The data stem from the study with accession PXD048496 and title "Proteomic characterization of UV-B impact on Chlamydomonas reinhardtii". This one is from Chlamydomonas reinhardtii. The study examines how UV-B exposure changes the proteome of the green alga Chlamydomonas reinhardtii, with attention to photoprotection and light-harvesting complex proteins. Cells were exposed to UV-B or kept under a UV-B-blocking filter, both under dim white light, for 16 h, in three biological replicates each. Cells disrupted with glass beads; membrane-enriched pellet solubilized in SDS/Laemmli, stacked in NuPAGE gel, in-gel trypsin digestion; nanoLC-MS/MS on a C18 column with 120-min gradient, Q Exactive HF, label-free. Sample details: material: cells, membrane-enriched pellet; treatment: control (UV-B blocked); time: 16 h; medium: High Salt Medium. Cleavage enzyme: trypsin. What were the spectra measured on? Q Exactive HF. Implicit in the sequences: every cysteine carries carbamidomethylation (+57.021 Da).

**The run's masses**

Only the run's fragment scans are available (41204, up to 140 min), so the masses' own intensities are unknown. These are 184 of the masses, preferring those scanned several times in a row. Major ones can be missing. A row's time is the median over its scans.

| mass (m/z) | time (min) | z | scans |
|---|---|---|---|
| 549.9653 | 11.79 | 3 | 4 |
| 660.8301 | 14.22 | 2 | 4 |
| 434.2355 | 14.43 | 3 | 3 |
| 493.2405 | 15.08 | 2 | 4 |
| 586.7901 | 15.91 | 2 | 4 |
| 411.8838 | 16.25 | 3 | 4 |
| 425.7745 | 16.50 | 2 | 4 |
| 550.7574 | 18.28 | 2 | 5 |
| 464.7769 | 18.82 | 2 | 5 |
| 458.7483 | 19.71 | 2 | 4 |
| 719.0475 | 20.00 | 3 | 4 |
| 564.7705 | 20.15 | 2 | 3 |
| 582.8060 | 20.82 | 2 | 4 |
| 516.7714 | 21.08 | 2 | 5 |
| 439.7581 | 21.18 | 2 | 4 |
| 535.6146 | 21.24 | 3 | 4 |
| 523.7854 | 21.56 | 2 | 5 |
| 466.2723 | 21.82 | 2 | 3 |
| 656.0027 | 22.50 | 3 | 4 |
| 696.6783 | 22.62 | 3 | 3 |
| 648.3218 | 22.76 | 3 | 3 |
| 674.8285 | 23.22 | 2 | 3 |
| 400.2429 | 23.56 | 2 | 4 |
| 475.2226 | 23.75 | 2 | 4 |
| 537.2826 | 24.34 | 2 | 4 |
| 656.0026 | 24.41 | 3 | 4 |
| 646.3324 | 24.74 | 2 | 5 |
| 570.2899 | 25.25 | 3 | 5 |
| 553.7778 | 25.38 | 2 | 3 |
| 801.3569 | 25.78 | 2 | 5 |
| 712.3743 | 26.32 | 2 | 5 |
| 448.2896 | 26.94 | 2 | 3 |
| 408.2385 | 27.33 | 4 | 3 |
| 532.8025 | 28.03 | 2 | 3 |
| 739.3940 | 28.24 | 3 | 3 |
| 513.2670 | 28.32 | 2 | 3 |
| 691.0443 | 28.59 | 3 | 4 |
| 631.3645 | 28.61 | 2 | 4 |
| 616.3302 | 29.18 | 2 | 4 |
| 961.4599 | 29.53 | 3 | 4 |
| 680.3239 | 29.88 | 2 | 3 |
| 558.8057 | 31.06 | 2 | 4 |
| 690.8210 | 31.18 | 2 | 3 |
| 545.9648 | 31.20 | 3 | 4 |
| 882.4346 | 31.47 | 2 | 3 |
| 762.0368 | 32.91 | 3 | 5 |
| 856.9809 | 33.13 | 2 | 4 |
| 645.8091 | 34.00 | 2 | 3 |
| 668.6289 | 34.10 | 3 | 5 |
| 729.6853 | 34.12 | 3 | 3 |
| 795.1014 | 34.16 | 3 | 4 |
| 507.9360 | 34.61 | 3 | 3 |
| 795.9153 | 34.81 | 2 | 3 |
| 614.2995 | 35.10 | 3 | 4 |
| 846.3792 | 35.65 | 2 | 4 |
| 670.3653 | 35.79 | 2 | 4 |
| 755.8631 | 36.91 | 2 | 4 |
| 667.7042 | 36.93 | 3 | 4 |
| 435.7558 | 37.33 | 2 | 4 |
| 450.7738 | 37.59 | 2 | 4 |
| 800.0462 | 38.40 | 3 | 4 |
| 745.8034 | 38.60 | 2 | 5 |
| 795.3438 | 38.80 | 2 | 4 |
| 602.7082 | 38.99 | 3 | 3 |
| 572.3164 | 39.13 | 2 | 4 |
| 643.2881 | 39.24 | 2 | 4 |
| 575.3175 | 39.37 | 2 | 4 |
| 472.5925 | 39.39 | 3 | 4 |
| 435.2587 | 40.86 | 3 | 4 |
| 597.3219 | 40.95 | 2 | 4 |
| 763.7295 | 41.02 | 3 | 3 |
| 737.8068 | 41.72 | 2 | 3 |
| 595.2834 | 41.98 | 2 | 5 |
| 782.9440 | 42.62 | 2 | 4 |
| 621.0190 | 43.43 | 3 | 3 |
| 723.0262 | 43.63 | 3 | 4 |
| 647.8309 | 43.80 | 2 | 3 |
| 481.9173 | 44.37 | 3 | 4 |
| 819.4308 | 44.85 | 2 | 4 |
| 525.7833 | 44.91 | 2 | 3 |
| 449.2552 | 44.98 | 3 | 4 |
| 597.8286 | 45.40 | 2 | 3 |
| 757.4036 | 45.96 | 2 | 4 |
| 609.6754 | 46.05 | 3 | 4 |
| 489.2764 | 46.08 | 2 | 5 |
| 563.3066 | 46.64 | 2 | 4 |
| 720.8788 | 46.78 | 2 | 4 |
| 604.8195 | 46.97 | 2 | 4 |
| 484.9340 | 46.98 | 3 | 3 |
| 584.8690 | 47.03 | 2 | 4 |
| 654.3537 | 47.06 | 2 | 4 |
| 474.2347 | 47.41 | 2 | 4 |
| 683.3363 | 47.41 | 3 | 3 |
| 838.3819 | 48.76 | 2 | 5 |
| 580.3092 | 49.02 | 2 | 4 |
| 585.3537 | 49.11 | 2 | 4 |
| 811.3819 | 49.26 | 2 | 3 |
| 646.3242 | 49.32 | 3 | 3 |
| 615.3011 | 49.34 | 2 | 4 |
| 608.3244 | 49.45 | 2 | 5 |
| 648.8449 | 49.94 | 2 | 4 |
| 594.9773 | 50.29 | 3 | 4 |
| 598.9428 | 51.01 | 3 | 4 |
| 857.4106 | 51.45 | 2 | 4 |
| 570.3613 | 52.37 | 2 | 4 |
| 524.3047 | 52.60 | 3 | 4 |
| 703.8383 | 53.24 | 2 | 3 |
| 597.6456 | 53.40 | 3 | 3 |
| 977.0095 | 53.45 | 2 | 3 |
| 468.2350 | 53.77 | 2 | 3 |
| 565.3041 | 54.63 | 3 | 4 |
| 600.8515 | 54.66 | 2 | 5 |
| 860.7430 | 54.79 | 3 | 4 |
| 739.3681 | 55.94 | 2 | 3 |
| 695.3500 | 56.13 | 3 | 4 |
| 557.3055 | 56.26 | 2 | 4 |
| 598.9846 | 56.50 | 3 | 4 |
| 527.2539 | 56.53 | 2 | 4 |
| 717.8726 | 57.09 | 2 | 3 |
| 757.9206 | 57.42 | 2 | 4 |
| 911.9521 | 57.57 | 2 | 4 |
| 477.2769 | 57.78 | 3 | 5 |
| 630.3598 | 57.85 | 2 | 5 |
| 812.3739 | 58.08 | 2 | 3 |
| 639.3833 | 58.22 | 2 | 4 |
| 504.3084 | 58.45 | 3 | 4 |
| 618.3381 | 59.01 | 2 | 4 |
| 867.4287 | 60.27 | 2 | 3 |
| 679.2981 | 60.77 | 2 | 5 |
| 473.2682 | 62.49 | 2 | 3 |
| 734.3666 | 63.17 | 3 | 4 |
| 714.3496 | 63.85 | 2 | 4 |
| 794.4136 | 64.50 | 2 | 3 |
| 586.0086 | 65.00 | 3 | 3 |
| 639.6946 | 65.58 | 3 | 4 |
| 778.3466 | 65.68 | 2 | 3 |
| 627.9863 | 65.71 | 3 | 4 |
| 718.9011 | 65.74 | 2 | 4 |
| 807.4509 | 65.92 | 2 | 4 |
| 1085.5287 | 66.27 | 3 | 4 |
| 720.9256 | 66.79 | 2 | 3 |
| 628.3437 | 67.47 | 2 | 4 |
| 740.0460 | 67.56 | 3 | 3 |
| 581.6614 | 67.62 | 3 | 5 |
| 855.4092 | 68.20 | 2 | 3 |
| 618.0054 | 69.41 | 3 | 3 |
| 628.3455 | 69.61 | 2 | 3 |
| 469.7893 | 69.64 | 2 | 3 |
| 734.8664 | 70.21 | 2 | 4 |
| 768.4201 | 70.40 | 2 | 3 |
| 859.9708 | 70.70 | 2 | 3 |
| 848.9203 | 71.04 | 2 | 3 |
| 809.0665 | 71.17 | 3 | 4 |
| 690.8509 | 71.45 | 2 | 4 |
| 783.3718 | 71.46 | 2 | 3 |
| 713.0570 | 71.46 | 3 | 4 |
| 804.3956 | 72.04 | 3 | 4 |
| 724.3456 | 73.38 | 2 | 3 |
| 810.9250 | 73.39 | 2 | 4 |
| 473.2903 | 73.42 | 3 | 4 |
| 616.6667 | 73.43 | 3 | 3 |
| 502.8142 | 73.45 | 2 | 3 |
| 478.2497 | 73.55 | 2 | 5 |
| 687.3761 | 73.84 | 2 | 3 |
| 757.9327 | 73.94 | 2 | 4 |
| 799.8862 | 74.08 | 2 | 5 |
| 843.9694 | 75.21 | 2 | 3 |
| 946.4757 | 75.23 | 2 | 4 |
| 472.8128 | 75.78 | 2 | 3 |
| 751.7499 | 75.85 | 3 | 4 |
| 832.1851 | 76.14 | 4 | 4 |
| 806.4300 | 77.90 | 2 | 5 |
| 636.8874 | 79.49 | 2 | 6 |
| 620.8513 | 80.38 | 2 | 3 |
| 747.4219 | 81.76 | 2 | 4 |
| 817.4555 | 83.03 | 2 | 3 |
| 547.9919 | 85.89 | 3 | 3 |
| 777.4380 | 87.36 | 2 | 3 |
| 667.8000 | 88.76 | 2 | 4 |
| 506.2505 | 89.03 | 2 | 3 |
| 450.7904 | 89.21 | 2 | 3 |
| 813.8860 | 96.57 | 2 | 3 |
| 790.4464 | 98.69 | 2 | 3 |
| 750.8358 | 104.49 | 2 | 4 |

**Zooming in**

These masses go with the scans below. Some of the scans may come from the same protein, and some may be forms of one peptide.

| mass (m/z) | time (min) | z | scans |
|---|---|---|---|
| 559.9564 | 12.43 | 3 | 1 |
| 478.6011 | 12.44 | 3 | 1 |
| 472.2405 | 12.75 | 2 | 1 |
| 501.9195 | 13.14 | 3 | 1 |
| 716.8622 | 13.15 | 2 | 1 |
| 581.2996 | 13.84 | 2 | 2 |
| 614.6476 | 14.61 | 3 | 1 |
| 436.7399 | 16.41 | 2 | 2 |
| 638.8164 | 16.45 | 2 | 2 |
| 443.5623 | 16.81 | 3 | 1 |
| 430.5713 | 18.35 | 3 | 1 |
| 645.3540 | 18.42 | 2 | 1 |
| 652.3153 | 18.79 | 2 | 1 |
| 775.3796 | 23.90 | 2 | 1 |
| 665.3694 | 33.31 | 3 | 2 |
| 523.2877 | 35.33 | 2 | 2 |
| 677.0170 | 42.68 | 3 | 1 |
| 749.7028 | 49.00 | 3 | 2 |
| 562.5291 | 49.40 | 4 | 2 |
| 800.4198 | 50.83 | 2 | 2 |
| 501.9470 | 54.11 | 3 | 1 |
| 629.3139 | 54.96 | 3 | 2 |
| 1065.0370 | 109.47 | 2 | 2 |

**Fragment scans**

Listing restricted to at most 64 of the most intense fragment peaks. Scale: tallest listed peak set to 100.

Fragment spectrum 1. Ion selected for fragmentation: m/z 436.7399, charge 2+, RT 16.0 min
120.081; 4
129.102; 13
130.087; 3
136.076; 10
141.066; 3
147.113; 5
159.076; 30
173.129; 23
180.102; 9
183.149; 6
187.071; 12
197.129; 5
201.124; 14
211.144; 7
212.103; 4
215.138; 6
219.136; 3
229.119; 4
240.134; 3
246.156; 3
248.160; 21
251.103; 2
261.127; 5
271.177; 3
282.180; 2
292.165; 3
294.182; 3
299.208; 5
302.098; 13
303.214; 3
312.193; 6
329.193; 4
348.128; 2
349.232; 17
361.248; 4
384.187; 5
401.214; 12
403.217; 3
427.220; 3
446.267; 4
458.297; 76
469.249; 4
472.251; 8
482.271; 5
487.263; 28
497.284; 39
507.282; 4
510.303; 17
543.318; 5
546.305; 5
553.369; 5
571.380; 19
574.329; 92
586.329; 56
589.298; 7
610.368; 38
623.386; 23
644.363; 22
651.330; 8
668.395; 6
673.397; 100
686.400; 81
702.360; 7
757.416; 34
Fragment ions:
mz,ion
129.102,y1-H2O
130.087,y1-NH3
147.113,y1
159.076,a2
187.071,b2
248.160,y2
294.182,int PIT-H2O
302.098,b3
312.193,int PIT
361.248,y3
458.297,y4
553.369,y5-H2O
571.380,y5
668.395,y6-H2O
Candidates:
  DADLPITK (0.99)
Source protein: Photosystem I reaction center subunit VI, chloroplastic (PSAH, P13352)

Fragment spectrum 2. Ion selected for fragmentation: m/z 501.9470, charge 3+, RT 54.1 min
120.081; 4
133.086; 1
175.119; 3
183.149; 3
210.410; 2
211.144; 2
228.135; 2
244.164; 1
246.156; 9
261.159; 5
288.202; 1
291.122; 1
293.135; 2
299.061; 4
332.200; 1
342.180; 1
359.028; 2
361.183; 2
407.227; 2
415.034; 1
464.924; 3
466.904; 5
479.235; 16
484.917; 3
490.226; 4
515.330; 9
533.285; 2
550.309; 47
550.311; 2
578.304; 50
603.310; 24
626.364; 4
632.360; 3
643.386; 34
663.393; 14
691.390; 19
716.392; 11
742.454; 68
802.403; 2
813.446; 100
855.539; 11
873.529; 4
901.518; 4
Fragment ions:
mz,ion
175.119,y1
183.149,int IP-CO
211.144,int IP
246.156,y2
361.183,y3
407.227,y7++
479.235,b4
490.226,y4
550.309,a5
578.304,b5
603.310,y5
663.393,a6
691.390,b6
716.392,y6
813.446,y7
873.529,a8
901.518,b8
Candidates:
  [-17.0265]-QRPNVIPIIEDAR (0.99)
Source protein: rRNA 2'-O-methyltransferase fibrillarin (CHLRE_02g077300v5, A8IA86)

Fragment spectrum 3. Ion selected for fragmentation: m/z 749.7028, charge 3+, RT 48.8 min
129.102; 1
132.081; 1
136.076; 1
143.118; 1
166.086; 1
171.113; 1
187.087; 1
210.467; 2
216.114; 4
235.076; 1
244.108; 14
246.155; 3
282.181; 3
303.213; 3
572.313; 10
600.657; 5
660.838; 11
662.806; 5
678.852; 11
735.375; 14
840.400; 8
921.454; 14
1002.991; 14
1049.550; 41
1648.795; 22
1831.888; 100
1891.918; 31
Fragment ions:
mz,ion
129.102,y1-H2O
136.076,Imm-Y
216.114,a2
244.108,b2
303.213,y2
572.313,y5
735.375,y6
921.454,y7
1049.550,y8
1648.795,y15
Candidates:
  GWLGGQGGAADLDKWYGPDRK (0.90)
Source protein: Chlorophyll a-b binding protein, chloroplastic (lhcb5, Q9FEK6)

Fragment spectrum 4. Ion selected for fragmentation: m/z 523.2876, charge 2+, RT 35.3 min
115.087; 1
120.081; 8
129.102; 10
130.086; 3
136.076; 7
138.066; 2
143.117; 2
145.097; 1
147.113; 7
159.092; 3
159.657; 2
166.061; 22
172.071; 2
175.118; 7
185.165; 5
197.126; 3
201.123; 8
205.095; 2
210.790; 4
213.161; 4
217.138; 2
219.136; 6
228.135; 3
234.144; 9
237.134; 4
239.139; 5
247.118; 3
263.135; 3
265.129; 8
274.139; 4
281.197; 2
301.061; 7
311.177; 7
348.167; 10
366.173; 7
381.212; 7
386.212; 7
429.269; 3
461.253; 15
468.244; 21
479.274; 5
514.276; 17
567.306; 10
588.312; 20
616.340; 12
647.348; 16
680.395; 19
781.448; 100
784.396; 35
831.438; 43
Fragment ions:
mz,ion
120.081,Imm-F
129.102,y1-H2O
130.086,y1-NH3
138.066,a1
147.113,y1
166.061,b1
185.165,int LV-CO
201.123,int VT
213.161,int LV
234.144,y2
237.134,a2
247.118,b2-H2O
265.129,b2
348.167,b3-H2O
366.173,b3
381.212,y3
461.253,b4-H2O
468.244,y4
514.276,prec-H2O++
567.306,y5
647.348,b6-H2O
680.395,y6
781.448,y7
Candidates:
  [+27.9949]-HVTLVSFSK (0.90)
Source protein: Pyruvate dehydrogenase E1 component subunit beta (CHLRE_16g677026v5, A8JBC6)

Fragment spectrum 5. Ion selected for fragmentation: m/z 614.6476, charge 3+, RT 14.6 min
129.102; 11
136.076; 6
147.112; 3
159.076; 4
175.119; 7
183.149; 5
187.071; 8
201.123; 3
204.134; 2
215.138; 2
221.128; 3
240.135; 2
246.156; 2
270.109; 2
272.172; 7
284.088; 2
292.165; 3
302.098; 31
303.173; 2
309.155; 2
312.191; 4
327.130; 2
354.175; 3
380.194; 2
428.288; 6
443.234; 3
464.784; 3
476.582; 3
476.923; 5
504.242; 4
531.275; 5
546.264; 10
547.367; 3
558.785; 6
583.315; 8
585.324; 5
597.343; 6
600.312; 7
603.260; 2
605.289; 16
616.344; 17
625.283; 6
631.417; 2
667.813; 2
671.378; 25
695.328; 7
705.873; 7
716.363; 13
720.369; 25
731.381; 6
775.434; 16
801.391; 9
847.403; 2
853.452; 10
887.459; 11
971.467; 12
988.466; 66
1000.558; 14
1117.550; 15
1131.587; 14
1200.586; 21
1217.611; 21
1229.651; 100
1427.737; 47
Against scan 1, the neutral mass is about 969.46 Da heavier. Recurring here: scan 1's b2, b3 and y1. Moved by the same mass: that scan's y2 to 1217.611 (y12 here), y4 to 1427.737 (y14 here).
Fragment ions:
mz,ion
129.102,y1-H2O
147.112,y1
159.076,a2
187.071,b2
204.134,y2
284.088,b3-H2O
302.098,b3
312.191,int PIT
504.242,y5
558.785,y11++
605.289,y6
988.466,y10
1200.586,y12-NH3
1217.611,y12
1427.737,y14
Candidates:
  DADLPITKGPQTTGENGK (0.99)
Source protein: Photosystem I reaction center subunit VI, chloroplastic (PSAH, P13352)

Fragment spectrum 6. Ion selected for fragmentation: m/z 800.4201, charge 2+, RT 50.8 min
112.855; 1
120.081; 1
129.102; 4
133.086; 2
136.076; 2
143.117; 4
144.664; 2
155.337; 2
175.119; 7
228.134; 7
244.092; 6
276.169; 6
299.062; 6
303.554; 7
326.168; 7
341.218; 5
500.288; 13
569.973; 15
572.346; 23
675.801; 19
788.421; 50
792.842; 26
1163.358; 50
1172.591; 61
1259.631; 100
Fragment ions:
mz,ion
143.117,a2
175.119,y1
228.134,b3
244.092,int DQ
341.218,b4
572.346,y6
788.421,y8
1259.631,y12
Candidates:
  AVGLDQDLSEAGLGVR (0.90)
Source protein: Glutaredoxin-dependent peroxiredoxin (CHLRE_10g449550v5, A8HZQ4)

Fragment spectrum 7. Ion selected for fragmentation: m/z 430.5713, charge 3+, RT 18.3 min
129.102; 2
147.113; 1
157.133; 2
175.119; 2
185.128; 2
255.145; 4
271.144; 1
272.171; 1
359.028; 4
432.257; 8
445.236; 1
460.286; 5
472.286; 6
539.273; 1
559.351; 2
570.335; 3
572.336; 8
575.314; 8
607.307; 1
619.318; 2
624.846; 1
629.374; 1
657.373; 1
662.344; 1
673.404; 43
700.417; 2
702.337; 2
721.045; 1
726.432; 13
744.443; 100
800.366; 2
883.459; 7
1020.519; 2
Fragment ions:
mz,ion
129.102,y1-H2O
147.113,y1
539.273,y9++
570.335,y4
883.459,b8
1020.519,y8
Candidates:
  IVGHNAQYFLK (0.90)
Source protein: rRNA 2'-O-methyltransferase fibrillarin (CHLRE_02g077300v5, A8IA86)

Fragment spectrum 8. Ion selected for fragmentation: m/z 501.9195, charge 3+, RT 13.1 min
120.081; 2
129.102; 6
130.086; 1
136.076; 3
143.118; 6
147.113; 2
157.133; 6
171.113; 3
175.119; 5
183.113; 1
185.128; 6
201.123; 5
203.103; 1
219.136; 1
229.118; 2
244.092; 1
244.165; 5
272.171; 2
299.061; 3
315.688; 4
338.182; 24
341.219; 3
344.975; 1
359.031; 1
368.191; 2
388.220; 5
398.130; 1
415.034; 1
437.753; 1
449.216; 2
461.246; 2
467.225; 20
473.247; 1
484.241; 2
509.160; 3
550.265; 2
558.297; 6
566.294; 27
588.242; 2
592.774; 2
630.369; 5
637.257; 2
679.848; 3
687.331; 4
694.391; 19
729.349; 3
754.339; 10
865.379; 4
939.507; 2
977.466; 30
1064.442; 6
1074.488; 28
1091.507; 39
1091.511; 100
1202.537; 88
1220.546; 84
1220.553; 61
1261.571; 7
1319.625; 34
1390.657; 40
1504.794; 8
Fragment ions:
mz,ion
136.076,Imm-Y
143.118,int AV-CO
157.133,a2
171.113,int AV
175.119,y1
185.128,b2
201.123,int VE-CO
229.118,int VE
244.092,int EN
338.182,y2
398.130,int END[-18.0106]G
449.216,y3-H2O
467.225,y3
566.294,y4
694.391,y5
977.466,y8
1074.488,y9-NH3
1091.511,y9
1202.537,y10-H2O
1220.553,y10
1319.625,y11
1390.657,y12
Candidates:
  IAVEND[-18.0106]GEKVEYR (0.75)
  IAVENDGE[-18.0106]KVEYR (0.15)
Source protein: rRNA 2'-O-methyltransferase fibrillarin (CHLRE_02g077300v5, A8IA86)

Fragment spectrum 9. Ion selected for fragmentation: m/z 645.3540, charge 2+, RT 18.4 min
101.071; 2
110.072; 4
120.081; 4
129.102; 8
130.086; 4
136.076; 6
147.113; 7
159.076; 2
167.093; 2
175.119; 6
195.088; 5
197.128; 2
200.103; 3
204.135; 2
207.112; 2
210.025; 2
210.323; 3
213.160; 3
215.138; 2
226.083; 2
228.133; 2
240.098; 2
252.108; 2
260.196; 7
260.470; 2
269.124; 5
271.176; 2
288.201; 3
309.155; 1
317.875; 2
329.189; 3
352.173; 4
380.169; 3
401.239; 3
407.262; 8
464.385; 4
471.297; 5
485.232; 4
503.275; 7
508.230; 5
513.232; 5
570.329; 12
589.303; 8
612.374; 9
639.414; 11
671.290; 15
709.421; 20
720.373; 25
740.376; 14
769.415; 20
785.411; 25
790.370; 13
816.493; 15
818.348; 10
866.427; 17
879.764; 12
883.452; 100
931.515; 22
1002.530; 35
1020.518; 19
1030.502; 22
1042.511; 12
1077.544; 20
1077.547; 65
Same neutral mass as scan 7, at another charge and at about the same time. Recurring here: scan 7's b8, y1, y4 and y8.
Fragment ions:
mz,ion
101.071,Imm-Q
110.072,Imm-H
120.081,Imm-F
129.102,y1-H2O
130.086,y1-NH3
136.076,Imm-Y
147.113,y1
167.093,int GH-CO
195.088,int GH
200.103,int AQ
213.160,b2
252.108,int HN
260.196,y2
352.173,b7-NH3++
380.169,int GHNA
407.262,y3
503.275,b5-H2O
570.329,y4
720.373,b7
769.415,y6
866.427,b8-NH3
883.452,b8
1020.518,y8
1030.502,b9
1077.547,y9
Candidates:
  IVGHNAQYFLK (0.99)
Source protein: rRNA 2'-O-methyltransferase fibrillarin (CHLRE_02g077300v5, A8IA86)

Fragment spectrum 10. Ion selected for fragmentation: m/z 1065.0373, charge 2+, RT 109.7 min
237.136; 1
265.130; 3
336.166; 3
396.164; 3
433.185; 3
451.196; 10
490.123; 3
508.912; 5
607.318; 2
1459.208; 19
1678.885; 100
Fragment ions:
mz,ion
237.136,a2
265.130,b2
336.166,b3
433.185,b4-H2O
451.196,b4
1678.885,y15
Candidates:
  [+27.9949]-HVADPFGYNLLTVLGAEER (0.40)
Source protein: Chlorophyll a-b binding protein, chloroplastic (lhcb5, Q9FEK6), if the peptide is right

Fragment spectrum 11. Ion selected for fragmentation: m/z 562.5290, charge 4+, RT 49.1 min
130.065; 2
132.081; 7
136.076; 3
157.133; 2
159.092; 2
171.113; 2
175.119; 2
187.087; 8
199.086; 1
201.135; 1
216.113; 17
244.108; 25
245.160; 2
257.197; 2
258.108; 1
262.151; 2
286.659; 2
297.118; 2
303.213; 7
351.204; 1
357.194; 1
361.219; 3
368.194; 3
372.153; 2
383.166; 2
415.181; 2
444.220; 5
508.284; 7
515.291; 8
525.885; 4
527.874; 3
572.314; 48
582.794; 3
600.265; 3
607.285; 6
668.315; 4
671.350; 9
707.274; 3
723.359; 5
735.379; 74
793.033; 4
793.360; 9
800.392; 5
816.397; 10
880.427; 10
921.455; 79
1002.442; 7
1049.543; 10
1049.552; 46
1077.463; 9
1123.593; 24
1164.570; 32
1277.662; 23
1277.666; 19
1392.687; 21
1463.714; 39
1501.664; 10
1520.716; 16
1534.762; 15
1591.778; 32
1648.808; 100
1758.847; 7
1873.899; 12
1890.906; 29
Same neutral mass as scan 3, at another charge and at about the same time. The peaks in common include scan 3's b2, y2, y5, y6, y7, y8 and y15.
Fragment ions:
mz,ion
136.076,Imm-Y
159.092,Imm-W
171.113,int LG
216.113,a2
244.108,b2
258.108,int AAD
286.659,y5++
303.213,y2
357.194,b3
368.194,y6++
415.181,int ADLD
515.291,y4
572.314,y5
582.794,y9++
723.359,y12-H2O++
735.379,y6
816.397,y15-NH3++
880.427,y16-NH3++
921.455,y7
1049.552,y8
1164.570,y9
1277.662,y10
1392.687,y11
1463.714,y12
1534.762,y13
1591.778,y14
1648.808,y15
1758.847,y16-H2O
1873.899,y18-NH3
1890.906,y18
Candidates:
  GWLGGQGGAADLDKWYGPDRK (0.99)
Source protein: Chlorophyll a-b binding protein, chloroplastic (lhcb5, Q9FEK6)

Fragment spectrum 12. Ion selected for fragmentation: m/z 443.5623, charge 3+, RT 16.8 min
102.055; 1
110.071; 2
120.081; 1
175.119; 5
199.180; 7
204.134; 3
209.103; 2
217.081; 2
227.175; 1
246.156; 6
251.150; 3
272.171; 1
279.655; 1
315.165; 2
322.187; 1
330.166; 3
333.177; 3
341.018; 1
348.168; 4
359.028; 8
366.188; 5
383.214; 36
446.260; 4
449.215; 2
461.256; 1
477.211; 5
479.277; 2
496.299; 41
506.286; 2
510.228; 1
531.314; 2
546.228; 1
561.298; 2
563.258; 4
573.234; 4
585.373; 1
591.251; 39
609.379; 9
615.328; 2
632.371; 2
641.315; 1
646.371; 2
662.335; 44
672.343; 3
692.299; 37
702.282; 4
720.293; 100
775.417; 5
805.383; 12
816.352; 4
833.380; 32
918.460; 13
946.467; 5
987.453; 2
Fragment ions:
mz,ion
102.055,Imm-E
110.071,Imm-H
175.119,y1
199.180,int LL-CO
209.103,int HA
227.175,int LL
246.156,y2
251.150,int LH
322.187,int LHA
348.168,b2
366.188,y3-NH3
383.214,y3
449.215,a3
477.211,b3
479.277,y4-NH3
496.299,y4
563.258,a4
591.251,b4
609.379,y5
692.299,a5
702.282,b5-H2O
720.293,b5
805.383,a6
816.352,b6-NH3
833.380,b6
946.467,b7
Candidates:
  [+27.9949]-YRENELLHAR (0.85)
Source protein: Chlorophyll a-b binding protein, chloroplastic (lhcb5, Q9FEK6)

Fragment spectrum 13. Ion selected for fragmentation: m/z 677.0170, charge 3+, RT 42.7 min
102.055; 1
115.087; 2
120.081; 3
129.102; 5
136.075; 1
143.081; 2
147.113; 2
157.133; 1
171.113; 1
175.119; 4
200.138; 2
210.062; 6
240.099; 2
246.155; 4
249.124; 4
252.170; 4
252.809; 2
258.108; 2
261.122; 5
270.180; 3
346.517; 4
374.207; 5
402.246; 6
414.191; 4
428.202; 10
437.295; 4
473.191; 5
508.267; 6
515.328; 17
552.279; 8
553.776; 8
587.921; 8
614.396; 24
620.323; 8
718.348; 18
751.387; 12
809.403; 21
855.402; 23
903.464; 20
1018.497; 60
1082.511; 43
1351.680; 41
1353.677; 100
Fragment ions:
mz,ion
102.055,Imm-E
115.087,a2
143.081,b2
175.119,y1
402.246,y3
515.328,y4
614.396,y5
903.464,y7
1018.497,y8
Candidates:
  AAEQLAKEGIDCEVINLR (0.90)
Source protein: Pyruvate dehydrogenase E1 component subunit beta (CHLRE_16g677026v5, A8JBC6)

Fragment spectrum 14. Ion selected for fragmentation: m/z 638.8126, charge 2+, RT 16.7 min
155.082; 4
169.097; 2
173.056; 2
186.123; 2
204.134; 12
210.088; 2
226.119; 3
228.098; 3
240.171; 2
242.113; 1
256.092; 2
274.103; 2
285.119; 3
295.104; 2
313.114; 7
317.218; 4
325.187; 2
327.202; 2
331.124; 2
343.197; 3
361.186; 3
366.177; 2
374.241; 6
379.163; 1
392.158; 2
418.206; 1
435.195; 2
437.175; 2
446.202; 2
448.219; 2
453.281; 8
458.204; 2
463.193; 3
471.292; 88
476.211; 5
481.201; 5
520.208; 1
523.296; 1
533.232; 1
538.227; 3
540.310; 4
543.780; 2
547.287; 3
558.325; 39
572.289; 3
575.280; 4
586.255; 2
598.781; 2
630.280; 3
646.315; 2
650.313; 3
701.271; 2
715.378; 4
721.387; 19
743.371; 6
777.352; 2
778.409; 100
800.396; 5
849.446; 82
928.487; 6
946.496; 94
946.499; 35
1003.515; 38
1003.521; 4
Fragment ions:
mz,ion
155.082,int GP
169.097,int PA
173.056,b2
186.123,y2-H2O
204.134,y2
226.119,int GPA
242.113,int SPG
256.092,b3-H2O
274.103,b3
313.114,b4-H2O
317.218,y3
325.187,int PGIG
331.124,b4
374.241,y4
379.163,int AGYS
471.292,y5
476.211,int PAGYS
481.201,b6-H2O
538.227,b7-H2O
540.310,y6-H2O
543.780,y12-H2O++
558.325,y6
572.289,y13-H2O++
721.387,y7
778.409,y8
849.446,y9
928.487,y10-H2O
946.499,y10
1003.521,y11
Candidates:
  N[+0.9840]GTGPAGYSPGIGK (0.99)
Source protein: Chlorophyll a-b binding protein, chloroplastic (lhcb5, Q9FEK6)

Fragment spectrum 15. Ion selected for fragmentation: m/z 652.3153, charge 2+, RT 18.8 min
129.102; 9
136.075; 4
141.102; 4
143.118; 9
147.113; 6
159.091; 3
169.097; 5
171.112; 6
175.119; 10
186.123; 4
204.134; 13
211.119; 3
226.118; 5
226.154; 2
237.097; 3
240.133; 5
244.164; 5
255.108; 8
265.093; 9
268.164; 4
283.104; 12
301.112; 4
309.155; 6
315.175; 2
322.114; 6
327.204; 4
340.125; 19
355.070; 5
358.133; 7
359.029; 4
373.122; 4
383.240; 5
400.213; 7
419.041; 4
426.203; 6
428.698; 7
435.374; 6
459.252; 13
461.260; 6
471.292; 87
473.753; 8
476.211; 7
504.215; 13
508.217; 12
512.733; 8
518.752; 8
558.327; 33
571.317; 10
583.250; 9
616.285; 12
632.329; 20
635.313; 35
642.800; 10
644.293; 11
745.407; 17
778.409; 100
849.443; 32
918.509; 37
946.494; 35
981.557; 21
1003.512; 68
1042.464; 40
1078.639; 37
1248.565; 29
Compared with scan 14, the neutral mass is about 27.01 Da heavier. Shared peaks include that scan's y2, y5, y6, y8, y9, y10 and y11. Shifted by that mass: scan 14's b3 to 301.112, b4 to 358.133.
Fragment ions:
mz,ion
129.102,y1-H2O
136.075,Imm-Y
141.102,int PA-CO
143.118,int GI-CO
147.113,y1
169.097,int PA
171.112,int GI
186.123,y2-H2O
204.134,y2
226.118,int GPA
268.164,int PGI
283.104,b3-H2O
301.112,b3
340.125,b4-H2O
358.133,b4
471.292,y5
473.753,y10++
476.211,int PAGYS
508.217,b6-H2O
558.327,y6
583.250,b7
778.409,y8
849.443,y9
946.494,y10
1003.512,y11
Candidates:
  [+27.9949]-NGTGPAGYSPGIGK (0.85)
Source protein: Chlorophyll a-b binding protein, chloroplastic (lhcb5, Q9FEK6)

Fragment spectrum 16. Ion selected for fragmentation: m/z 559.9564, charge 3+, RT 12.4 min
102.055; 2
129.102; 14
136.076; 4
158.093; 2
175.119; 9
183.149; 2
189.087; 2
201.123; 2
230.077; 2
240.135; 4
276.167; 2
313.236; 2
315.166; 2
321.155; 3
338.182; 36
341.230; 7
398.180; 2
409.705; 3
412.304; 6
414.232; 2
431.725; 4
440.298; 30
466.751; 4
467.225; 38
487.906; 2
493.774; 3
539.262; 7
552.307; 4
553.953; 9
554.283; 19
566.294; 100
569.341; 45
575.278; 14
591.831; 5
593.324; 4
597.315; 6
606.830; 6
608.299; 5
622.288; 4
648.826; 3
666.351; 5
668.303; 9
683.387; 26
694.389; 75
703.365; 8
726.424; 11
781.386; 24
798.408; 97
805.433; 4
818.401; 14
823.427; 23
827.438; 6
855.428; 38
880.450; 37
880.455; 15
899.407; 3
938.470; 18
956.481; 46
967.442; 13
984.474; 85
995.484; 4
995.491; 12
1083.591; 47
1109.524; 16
Fragment ions:
mz,ion
102.055,Imm-E
136.076,Imm-Y
158.093,y1-NH3
175.119,y1
230.077,int ND
276.167,b5-H2O++
313.236,a3
315.166,int GEK
321.155,y2-NH3
338.182,y2
341.230,b3
412.304,a4
414.232,int GEKV
431.725,y7-H2O++
440.298,b4
467.225,y3
553.953,prec-H2O+++
554.283,prec-NH3+++
566.294,y4
569.341,b5
597.315,b11-H2O++
666.351,b6-NH3
683.387,b6
694.389,y5
781.386,b7-NH3
798.408,b7
823.427,y6
827.438,a8
855.428,b8
880.450,y7
956.481,a9
967.442,b9-NH3
984.474,b9
995.484,y8
1109.524,y9
Candidates:
  RIAVENDGEKVEYR (0.99)
Source protein: rRNA 2'-O-methyltransferase fibrillarin (CHLRE_02g077300v5, A8IA86)

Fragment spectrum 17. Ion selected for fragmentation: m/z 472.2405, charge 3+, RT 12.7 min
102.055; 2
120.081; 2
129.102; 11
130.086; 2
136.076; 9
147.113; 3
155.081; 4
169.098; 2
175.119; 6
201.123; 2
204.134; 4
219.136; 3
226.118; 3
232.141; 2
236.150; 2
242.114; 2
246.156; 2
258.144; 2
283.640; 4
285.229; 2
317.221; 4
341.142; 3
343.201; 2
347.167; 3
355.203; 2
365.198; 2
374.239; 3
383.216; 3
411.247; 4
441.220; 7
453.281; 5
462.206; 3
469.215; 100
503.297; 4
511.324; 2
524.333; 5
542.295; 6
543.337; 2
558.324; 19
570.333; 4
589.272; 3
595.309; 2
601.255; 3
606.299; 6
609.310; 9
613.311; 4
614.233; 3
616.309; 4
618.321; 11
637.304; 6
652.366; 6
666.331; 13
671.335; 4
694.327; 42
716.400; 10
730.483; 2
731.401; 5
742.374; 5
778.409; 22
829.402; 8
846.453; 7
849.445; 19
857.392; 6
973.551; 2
Compared with scan 15, the neutral mass is about 111.08 Da heavier. Shared peaks include that scan's y1, y2, y6, y8 and y9. Moved by the same mass: that scan's b4 to 469.215 (b5 here), b7 to 694.327 (b8 here).
Fragment ions:
mz,ion
129.102,y1-H2O
130.086,y1-NH3
136.076,Imm-Y
147.113,y1
155.081,int GP
169.098,int PA
204.134,y2
226.118,int GPA
236.150,y5++
242.114,int SPG
283.640,b6++
317.221,y3
374.239,y4
441.220,a5
469.215,b5
558.324,y6
606.299,b13++
609.310,a7
637.304,b7
666.331,a8
694.327,b8
778.409,y8
849.445,y9
857.392,b9
Candidates:
  RN[-17.0265]GTGPAGYSPGIGK (0.70)
Source protein: Chlorophyll a-b binding protein, chloroplastic (lhcb5, Q9FEK6), if the peptide is right

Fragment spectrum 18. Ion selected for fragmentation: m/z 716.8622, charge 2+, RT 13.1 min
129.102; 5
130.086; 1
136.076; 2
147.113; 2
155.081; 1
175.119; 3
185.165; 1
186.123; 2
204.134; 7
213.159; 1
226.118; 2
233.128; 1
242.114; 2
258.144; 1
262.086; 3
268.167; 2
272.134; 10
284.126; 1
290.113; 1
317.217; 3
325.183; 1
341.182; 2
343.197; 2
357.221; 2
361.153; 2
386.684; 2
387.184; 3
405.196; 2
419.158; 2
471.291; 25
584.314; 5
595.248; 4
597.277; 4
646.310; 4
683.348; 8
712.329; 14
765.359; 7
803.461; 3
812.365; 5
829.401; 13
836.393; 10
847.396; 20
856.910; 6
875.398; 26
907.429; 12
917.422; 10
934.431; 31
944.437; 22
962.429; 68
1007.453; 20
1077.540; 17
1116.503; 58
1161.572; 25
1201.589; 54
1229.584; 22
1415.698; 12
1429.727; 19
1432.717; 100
Relative to scan 14, the neutral mass is about 156.10 Da heavier. The peaks in common include scan 14's y2, y3 and y5.
Fragment ions:
mz,ion
129.102,y1-H2O
130.086,y1-NH3
136.076,Imm-Y
147.113,y1
155.081,int GP
186.123,y2-H2O
204.134,y2
226.118,int GPA
242.114,int SPG
268.167,int PGI
272.134,b2
317.217,y3
471.291,y5
712.329,b8
875.398,b9
934.431,a10
962.429,b10
1116.503,b12
1201.589,a13
1229.584,b13
1432.717,prec
Candidates:
  RN[+0.9840]GTGPAGYSPGIGK (0.99)
Source protein: Chlorophyll a-b binding protein, chloroplastic (lhcb5, Q9FEK6)

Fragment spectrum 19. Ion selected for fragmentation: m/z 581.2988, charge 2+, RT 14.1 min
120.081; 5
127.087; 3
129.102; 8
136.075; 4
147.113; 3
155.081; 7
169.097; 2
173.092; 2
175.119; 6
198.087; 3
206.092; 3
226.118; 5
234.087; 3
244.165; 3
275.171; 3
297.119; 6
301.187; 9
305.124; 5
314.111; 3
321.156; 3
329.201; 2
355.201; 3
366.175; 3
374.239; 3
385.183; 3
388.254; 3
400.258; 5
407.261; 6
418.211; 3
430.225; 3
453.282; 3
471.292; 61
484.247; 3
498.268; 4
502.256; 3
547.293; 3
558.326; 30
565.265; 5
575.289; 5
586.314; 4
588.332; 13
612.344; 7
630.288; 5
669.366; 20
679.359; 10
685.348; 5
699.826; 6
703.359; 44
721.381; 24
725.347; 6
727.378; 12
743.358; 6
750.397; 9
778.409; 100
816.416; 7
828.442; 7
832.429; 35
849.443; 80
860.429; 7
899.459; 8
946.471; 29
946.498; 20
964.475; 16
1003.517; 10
Relative to scan 14, this peptide measures about 115.03 Da lighter. Shared peaks include that scan's y4, y5, y6, y7, y8, y9, y10 and y11.
Fragment ions:
mz,ion
127.087,int GP-CO
129.102,y1-H2O
136.075,Imm-Y
147.113,y1
155.081,int GP
169.097,int PA
198.087,b3-H2O
226.118,int GPA
366.175,b5-H2O
374.239,y4
471.292,y5
502.256,y11++
558.326,y6
721.381,y7
778.409,y8
832.429,y9-NH3
849.443,y9
946.498,y10
1003.517,y11
Candidates:
  GTGPAGYSPGIGK (0.99)
Source protein: Chlorophyll a-b binding protein, chloroplastic (lhcb5, Q9FEK6)

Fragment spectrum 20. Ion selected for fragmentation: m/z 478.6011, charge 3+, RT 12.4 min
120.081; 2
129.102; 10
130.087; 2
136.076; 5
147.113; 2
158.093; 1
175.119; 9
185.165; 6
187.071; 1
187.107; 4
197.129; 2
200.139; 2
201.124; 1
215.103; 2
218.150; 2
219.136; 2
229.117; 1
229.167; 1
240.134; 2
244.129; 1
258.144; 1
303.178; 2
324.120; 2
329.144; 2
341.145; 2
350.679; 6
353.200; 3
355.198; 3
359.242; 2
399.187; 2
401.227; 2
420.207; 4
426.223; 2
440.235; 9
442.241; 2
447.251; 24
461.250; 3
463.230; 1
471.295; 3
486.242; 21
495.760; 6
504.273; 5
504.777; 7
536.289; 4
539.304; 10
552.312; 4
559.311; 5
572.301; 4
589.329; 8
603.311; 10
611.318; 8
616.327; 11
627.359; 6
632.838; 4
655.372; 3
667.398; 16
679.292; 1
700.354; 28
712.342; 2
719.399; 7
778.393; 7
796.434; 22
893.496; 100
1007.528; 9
Fragment ions:
mz,ion
158.093,y1-NH3
175.119,y1
185.165,a2
187.107,int DV-CO
201.124,int LD-CO
215.103,int DV
229.117,int LD
240.134,int EK-H2O
258.144,int EK
303.178,y2
329.144,int DVN
341.145,int NPE
355.198,int PEK
440.235,y3
447.251,y7++
495.760,y8-NH3++
504.273,y8++
539.304,y4
611.318,y10++
667.398,y5
796.434,y6
893.496,y7
1007.528,y8
Candidates:
  VLDVNPEKVHQR (0.99)
Source protein: fructose-bisphosphatase (CHLRE_12g510650v5, A8IKQ0)

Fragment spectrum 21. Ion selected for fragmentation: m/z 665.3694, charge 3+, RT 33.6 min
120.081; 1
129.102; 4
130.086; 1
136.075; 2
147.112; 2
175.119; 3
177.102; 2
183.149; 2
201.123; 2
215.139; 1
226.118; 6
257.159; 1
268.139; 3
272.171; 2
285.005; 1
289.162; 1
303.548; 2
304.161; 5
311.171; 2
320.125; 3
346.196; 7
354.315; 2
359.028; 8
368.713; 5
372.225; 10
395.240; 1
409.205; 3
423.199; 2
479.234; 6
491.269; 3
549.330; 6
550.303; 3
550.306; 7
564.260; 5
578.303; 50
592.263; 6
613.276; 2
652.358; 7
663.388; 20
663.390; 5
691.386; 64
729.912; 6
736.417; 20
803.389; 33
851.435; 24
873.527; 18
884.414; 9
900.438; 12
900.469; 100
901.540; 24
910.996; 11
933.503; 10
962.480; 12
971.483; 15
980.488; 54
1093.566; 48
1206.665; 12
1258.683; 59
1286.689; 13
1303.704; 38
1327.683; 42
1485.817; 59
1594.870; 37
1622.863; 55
Compared with scan 2, the neutral mass is about 490.27 Da heavier. The peaks in common include that scan's b4, b5 and b6. Shifted by that mass: that scan's y2 to 736.417 (y6 here), y3 to 851.435 (y7 here), y4 to 980.488 (y8 here), y5 to 1093.566 (y9 here), y6 to 1206.665 (y10 here).
Fragment ions:
mz,ion
129.102,y1-H2O
130.086,y1-NH3
147.112,y1
226.118,int PQ
257.159,y2-H2O
268.139,b2
311.171,int PNV
346.196,b6++
368.713,y6++
372.225,y3
479.234,b4
491.269,y4-H2O
550.306,a5
578.303,b5
652.358,y11++
663.390,a6
691.386,b6
736.417,y6
851.435,y7
962.480,y8-H2O
980.488,y8
1093.566,y9
1206.665,y10
1258.683,b11
1286.689,y11-NH3
1303.704,y11
1485.817,b13
1594.870,a14
1622.863,b14
Candidates:
  [-17.0265]-QRPNVIPIIEDARHPQK (0.99)
Source protein: rRNA 2'-O-methyltransferase fibrillarin (CHLRE_02g077300v5, A8IA86)

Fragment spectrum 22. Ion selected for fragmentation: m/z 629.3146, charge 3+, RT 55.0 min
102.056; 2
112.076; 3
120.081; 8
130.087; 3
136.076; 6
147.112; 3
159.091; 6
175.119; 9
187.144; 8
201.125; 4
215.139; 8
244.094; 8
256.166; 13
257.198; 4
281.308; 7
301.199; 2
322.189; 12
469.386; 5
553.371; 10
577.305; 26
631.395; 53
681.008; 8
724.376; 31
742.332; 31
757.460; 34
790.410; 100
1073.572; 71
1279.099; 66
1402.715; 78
Fragment ions:
mz,ion
120.081,Imm-F
136.076,Imm-Y
175.119,y1
187.144,a2
215.139,b2
322.189,y2
631.395,y5
Candidates:
  TLYM[+15.9949]SAGQINCPIVFR (0.90)
Source protein: Pyruvate dehydrogenase E1 component subunit beta (CHLRE_16g677026v5, A8JBC6)

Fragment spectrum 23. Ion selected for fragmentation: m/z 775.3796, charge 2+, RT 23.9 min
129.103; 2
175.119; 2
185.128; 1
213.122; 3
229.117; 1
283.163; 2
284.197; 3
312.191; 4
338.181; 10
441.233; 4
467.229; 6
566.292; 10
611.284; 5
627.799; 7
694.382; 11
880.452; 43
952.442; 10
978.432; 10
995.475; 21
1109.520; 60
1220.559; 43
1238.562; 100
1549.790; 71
Relative to scan 16, the neutral mass is about 128.10 Da lighter. The peaks in common include scan 16's y1, y2, y3, y4, y5, y7, y8 and y9. Shifted by that mass: that scan's b3 to 213.122 (b2 here), b4 to 312.191 (b3 here), b5 to 441.233 (b4 here).
Fragment ions:
mz,ion
175.119,y1
185.128,a2
213.122,b2
229.117,int VE
284.197,a3
312.191,b3
338.181,y2
441.233,b4
467.229,y3
566.292,y4
694.382,y5
880.452,y7
995.475,y8
1109.520,y9
1220.559,y10-H2O
1238.562,y10
Candidates:
  [+27.9949]-IAVENDGEKVEYR (0.90)
Source protein: rRNA 2'-O-methyltransferase fibrillarin (CHLRE_02g077300v5, A8IA86)

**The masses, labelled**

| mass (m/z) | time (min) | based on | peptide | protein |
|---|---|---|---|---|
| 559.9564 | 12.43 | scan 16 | RIAVENDGEKVEYR | rRNA 2'-O-methyltransferase fibrillarin (A8IA86) |
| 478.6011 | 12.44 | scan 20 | VLDVNPEKVHQR | fructose-bisphosphatase (A8IKQ0) |
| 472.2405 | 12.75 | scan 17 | RN[-17.0265]GTGPAGYSPGIGK (uncertain) | lhcb5, if the peptide is right |
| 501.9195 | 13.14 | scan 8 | IAVEND[-18.0106]GEKVEYR (site uncertain) | rRNA 2'-O-methyltransferase fibrillarin (A8IA86) |
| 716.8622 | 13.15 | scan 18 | RN[+0.9840]GTGPAGYSPGIGK | lhcb5 |
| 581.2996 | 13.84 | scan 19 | GTGPAGYSPGIGK | lhcb5 |
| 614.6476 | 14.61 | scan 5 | DADLPITKGPQTTGENGK | PSAH |
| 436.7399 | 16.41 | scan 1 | DADLPITK | PSAH |
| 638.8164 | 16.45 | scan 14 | N[+0.9840]GTGPAGYSPGIGK | lhcb5 |
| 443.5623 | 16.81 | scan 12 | [+27.9949]-YRENELLHAR | lhcb5 |
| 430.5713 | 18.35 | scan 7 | IVGHNAQYFLK | rRNA 2'-O-methyltransferase fibrillarin (A8IA86) |
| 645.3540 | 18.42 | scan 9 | IVGHNAQYFLK | rRNA 2'-O-methyltransferase fibrillarin (A8IA86) |
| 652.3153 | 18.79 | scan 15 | [+27.9949]-NGTGPAGYSPGIGK | lhcb5 |
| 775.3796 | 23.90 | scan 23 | [+27.9949]-IAVENDGEKVEYR | rRNA 2'-O-methyltransferase fibrillarin (A8IA86) |
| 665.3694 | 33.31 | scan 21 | [-17.0265]-QRPNVIPIIEDARHPQK | rRNA 2'-O-methyltransferase fibrillarin (A8IA86) |
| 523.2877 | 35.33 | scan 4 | [+27.9949]-HVTLVSFSK | Pyruvate dehydrogenase E1 component subunit beta (A8JBC6) |
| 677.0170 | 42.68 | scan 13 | AAEQLAKEGIDCEVINLR | Pyruvate dehydrogenase E1 component subunit beta (A8JBC6) |
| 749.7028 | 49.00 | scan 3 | GWLGGQGGAADLDKWYGPDRK | lhcb5 |
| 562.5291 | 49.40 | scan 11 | GWLGGQGGAADLDKWYGPDRK | lhcb5 |
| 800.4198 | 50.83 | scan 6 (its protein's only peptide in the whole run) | AVGLDQDLSEAGLGVR | Glutaredoxin-dependent peroxiredoxin (A8HZQ4) (rests on one peptide) |
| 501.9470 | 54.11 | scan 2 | [-17.0265]-QRPNVIPIIEDAR | rRNA 2'-O-methyltransferase fibrillarin (A8IA86) |
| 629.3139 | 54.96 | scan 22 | TLYM[+15.9949]SAGQINCPIVFR | Pyruvate dehydrogenase E1 component subunit beta (A8JBC6) |
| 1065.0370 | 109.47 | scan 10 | [+27.9949]-HVADPFGYNLLTVLGAEER (only a guess) | lhcb5, if the peptide is right |

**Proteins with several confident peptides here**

- Scans 1 and 5: 2 peptides of Photosystem I reaction center subunit VI, chloroplastic (PSAH, P13352). These scans cover residues 105-122 of its 130 residues.
- Scans 2, 7, 8, 9, 16, 21 and 23: 5 peptides of rRNA 2'-O-methyltransferase fibrillarin (CHLRE_02g077300v5, A8IA86). These scans cover residues 116-129, 200-216 and 239-249 of its 315 residues.
- Scans 3, 11, 12, 14, 15, 18 and 19: 5 peptides of Chlorophyll a-b binding protein, chloroplastic (lhcb5, Q9FEK6). These scans cover residues 38-58, 100-109 and 184-198 of its 289 residues. Scans 10 and 17 may belong here too.
- Scans 4, 13 and 22: 3 peptides of Pyruvate dehydrogenase E1 component subunit beta (CHLRE_16g677026v5, A8JBC6). These scans cover residues 127-142, 233-241 and 249-266 of its 353 residues.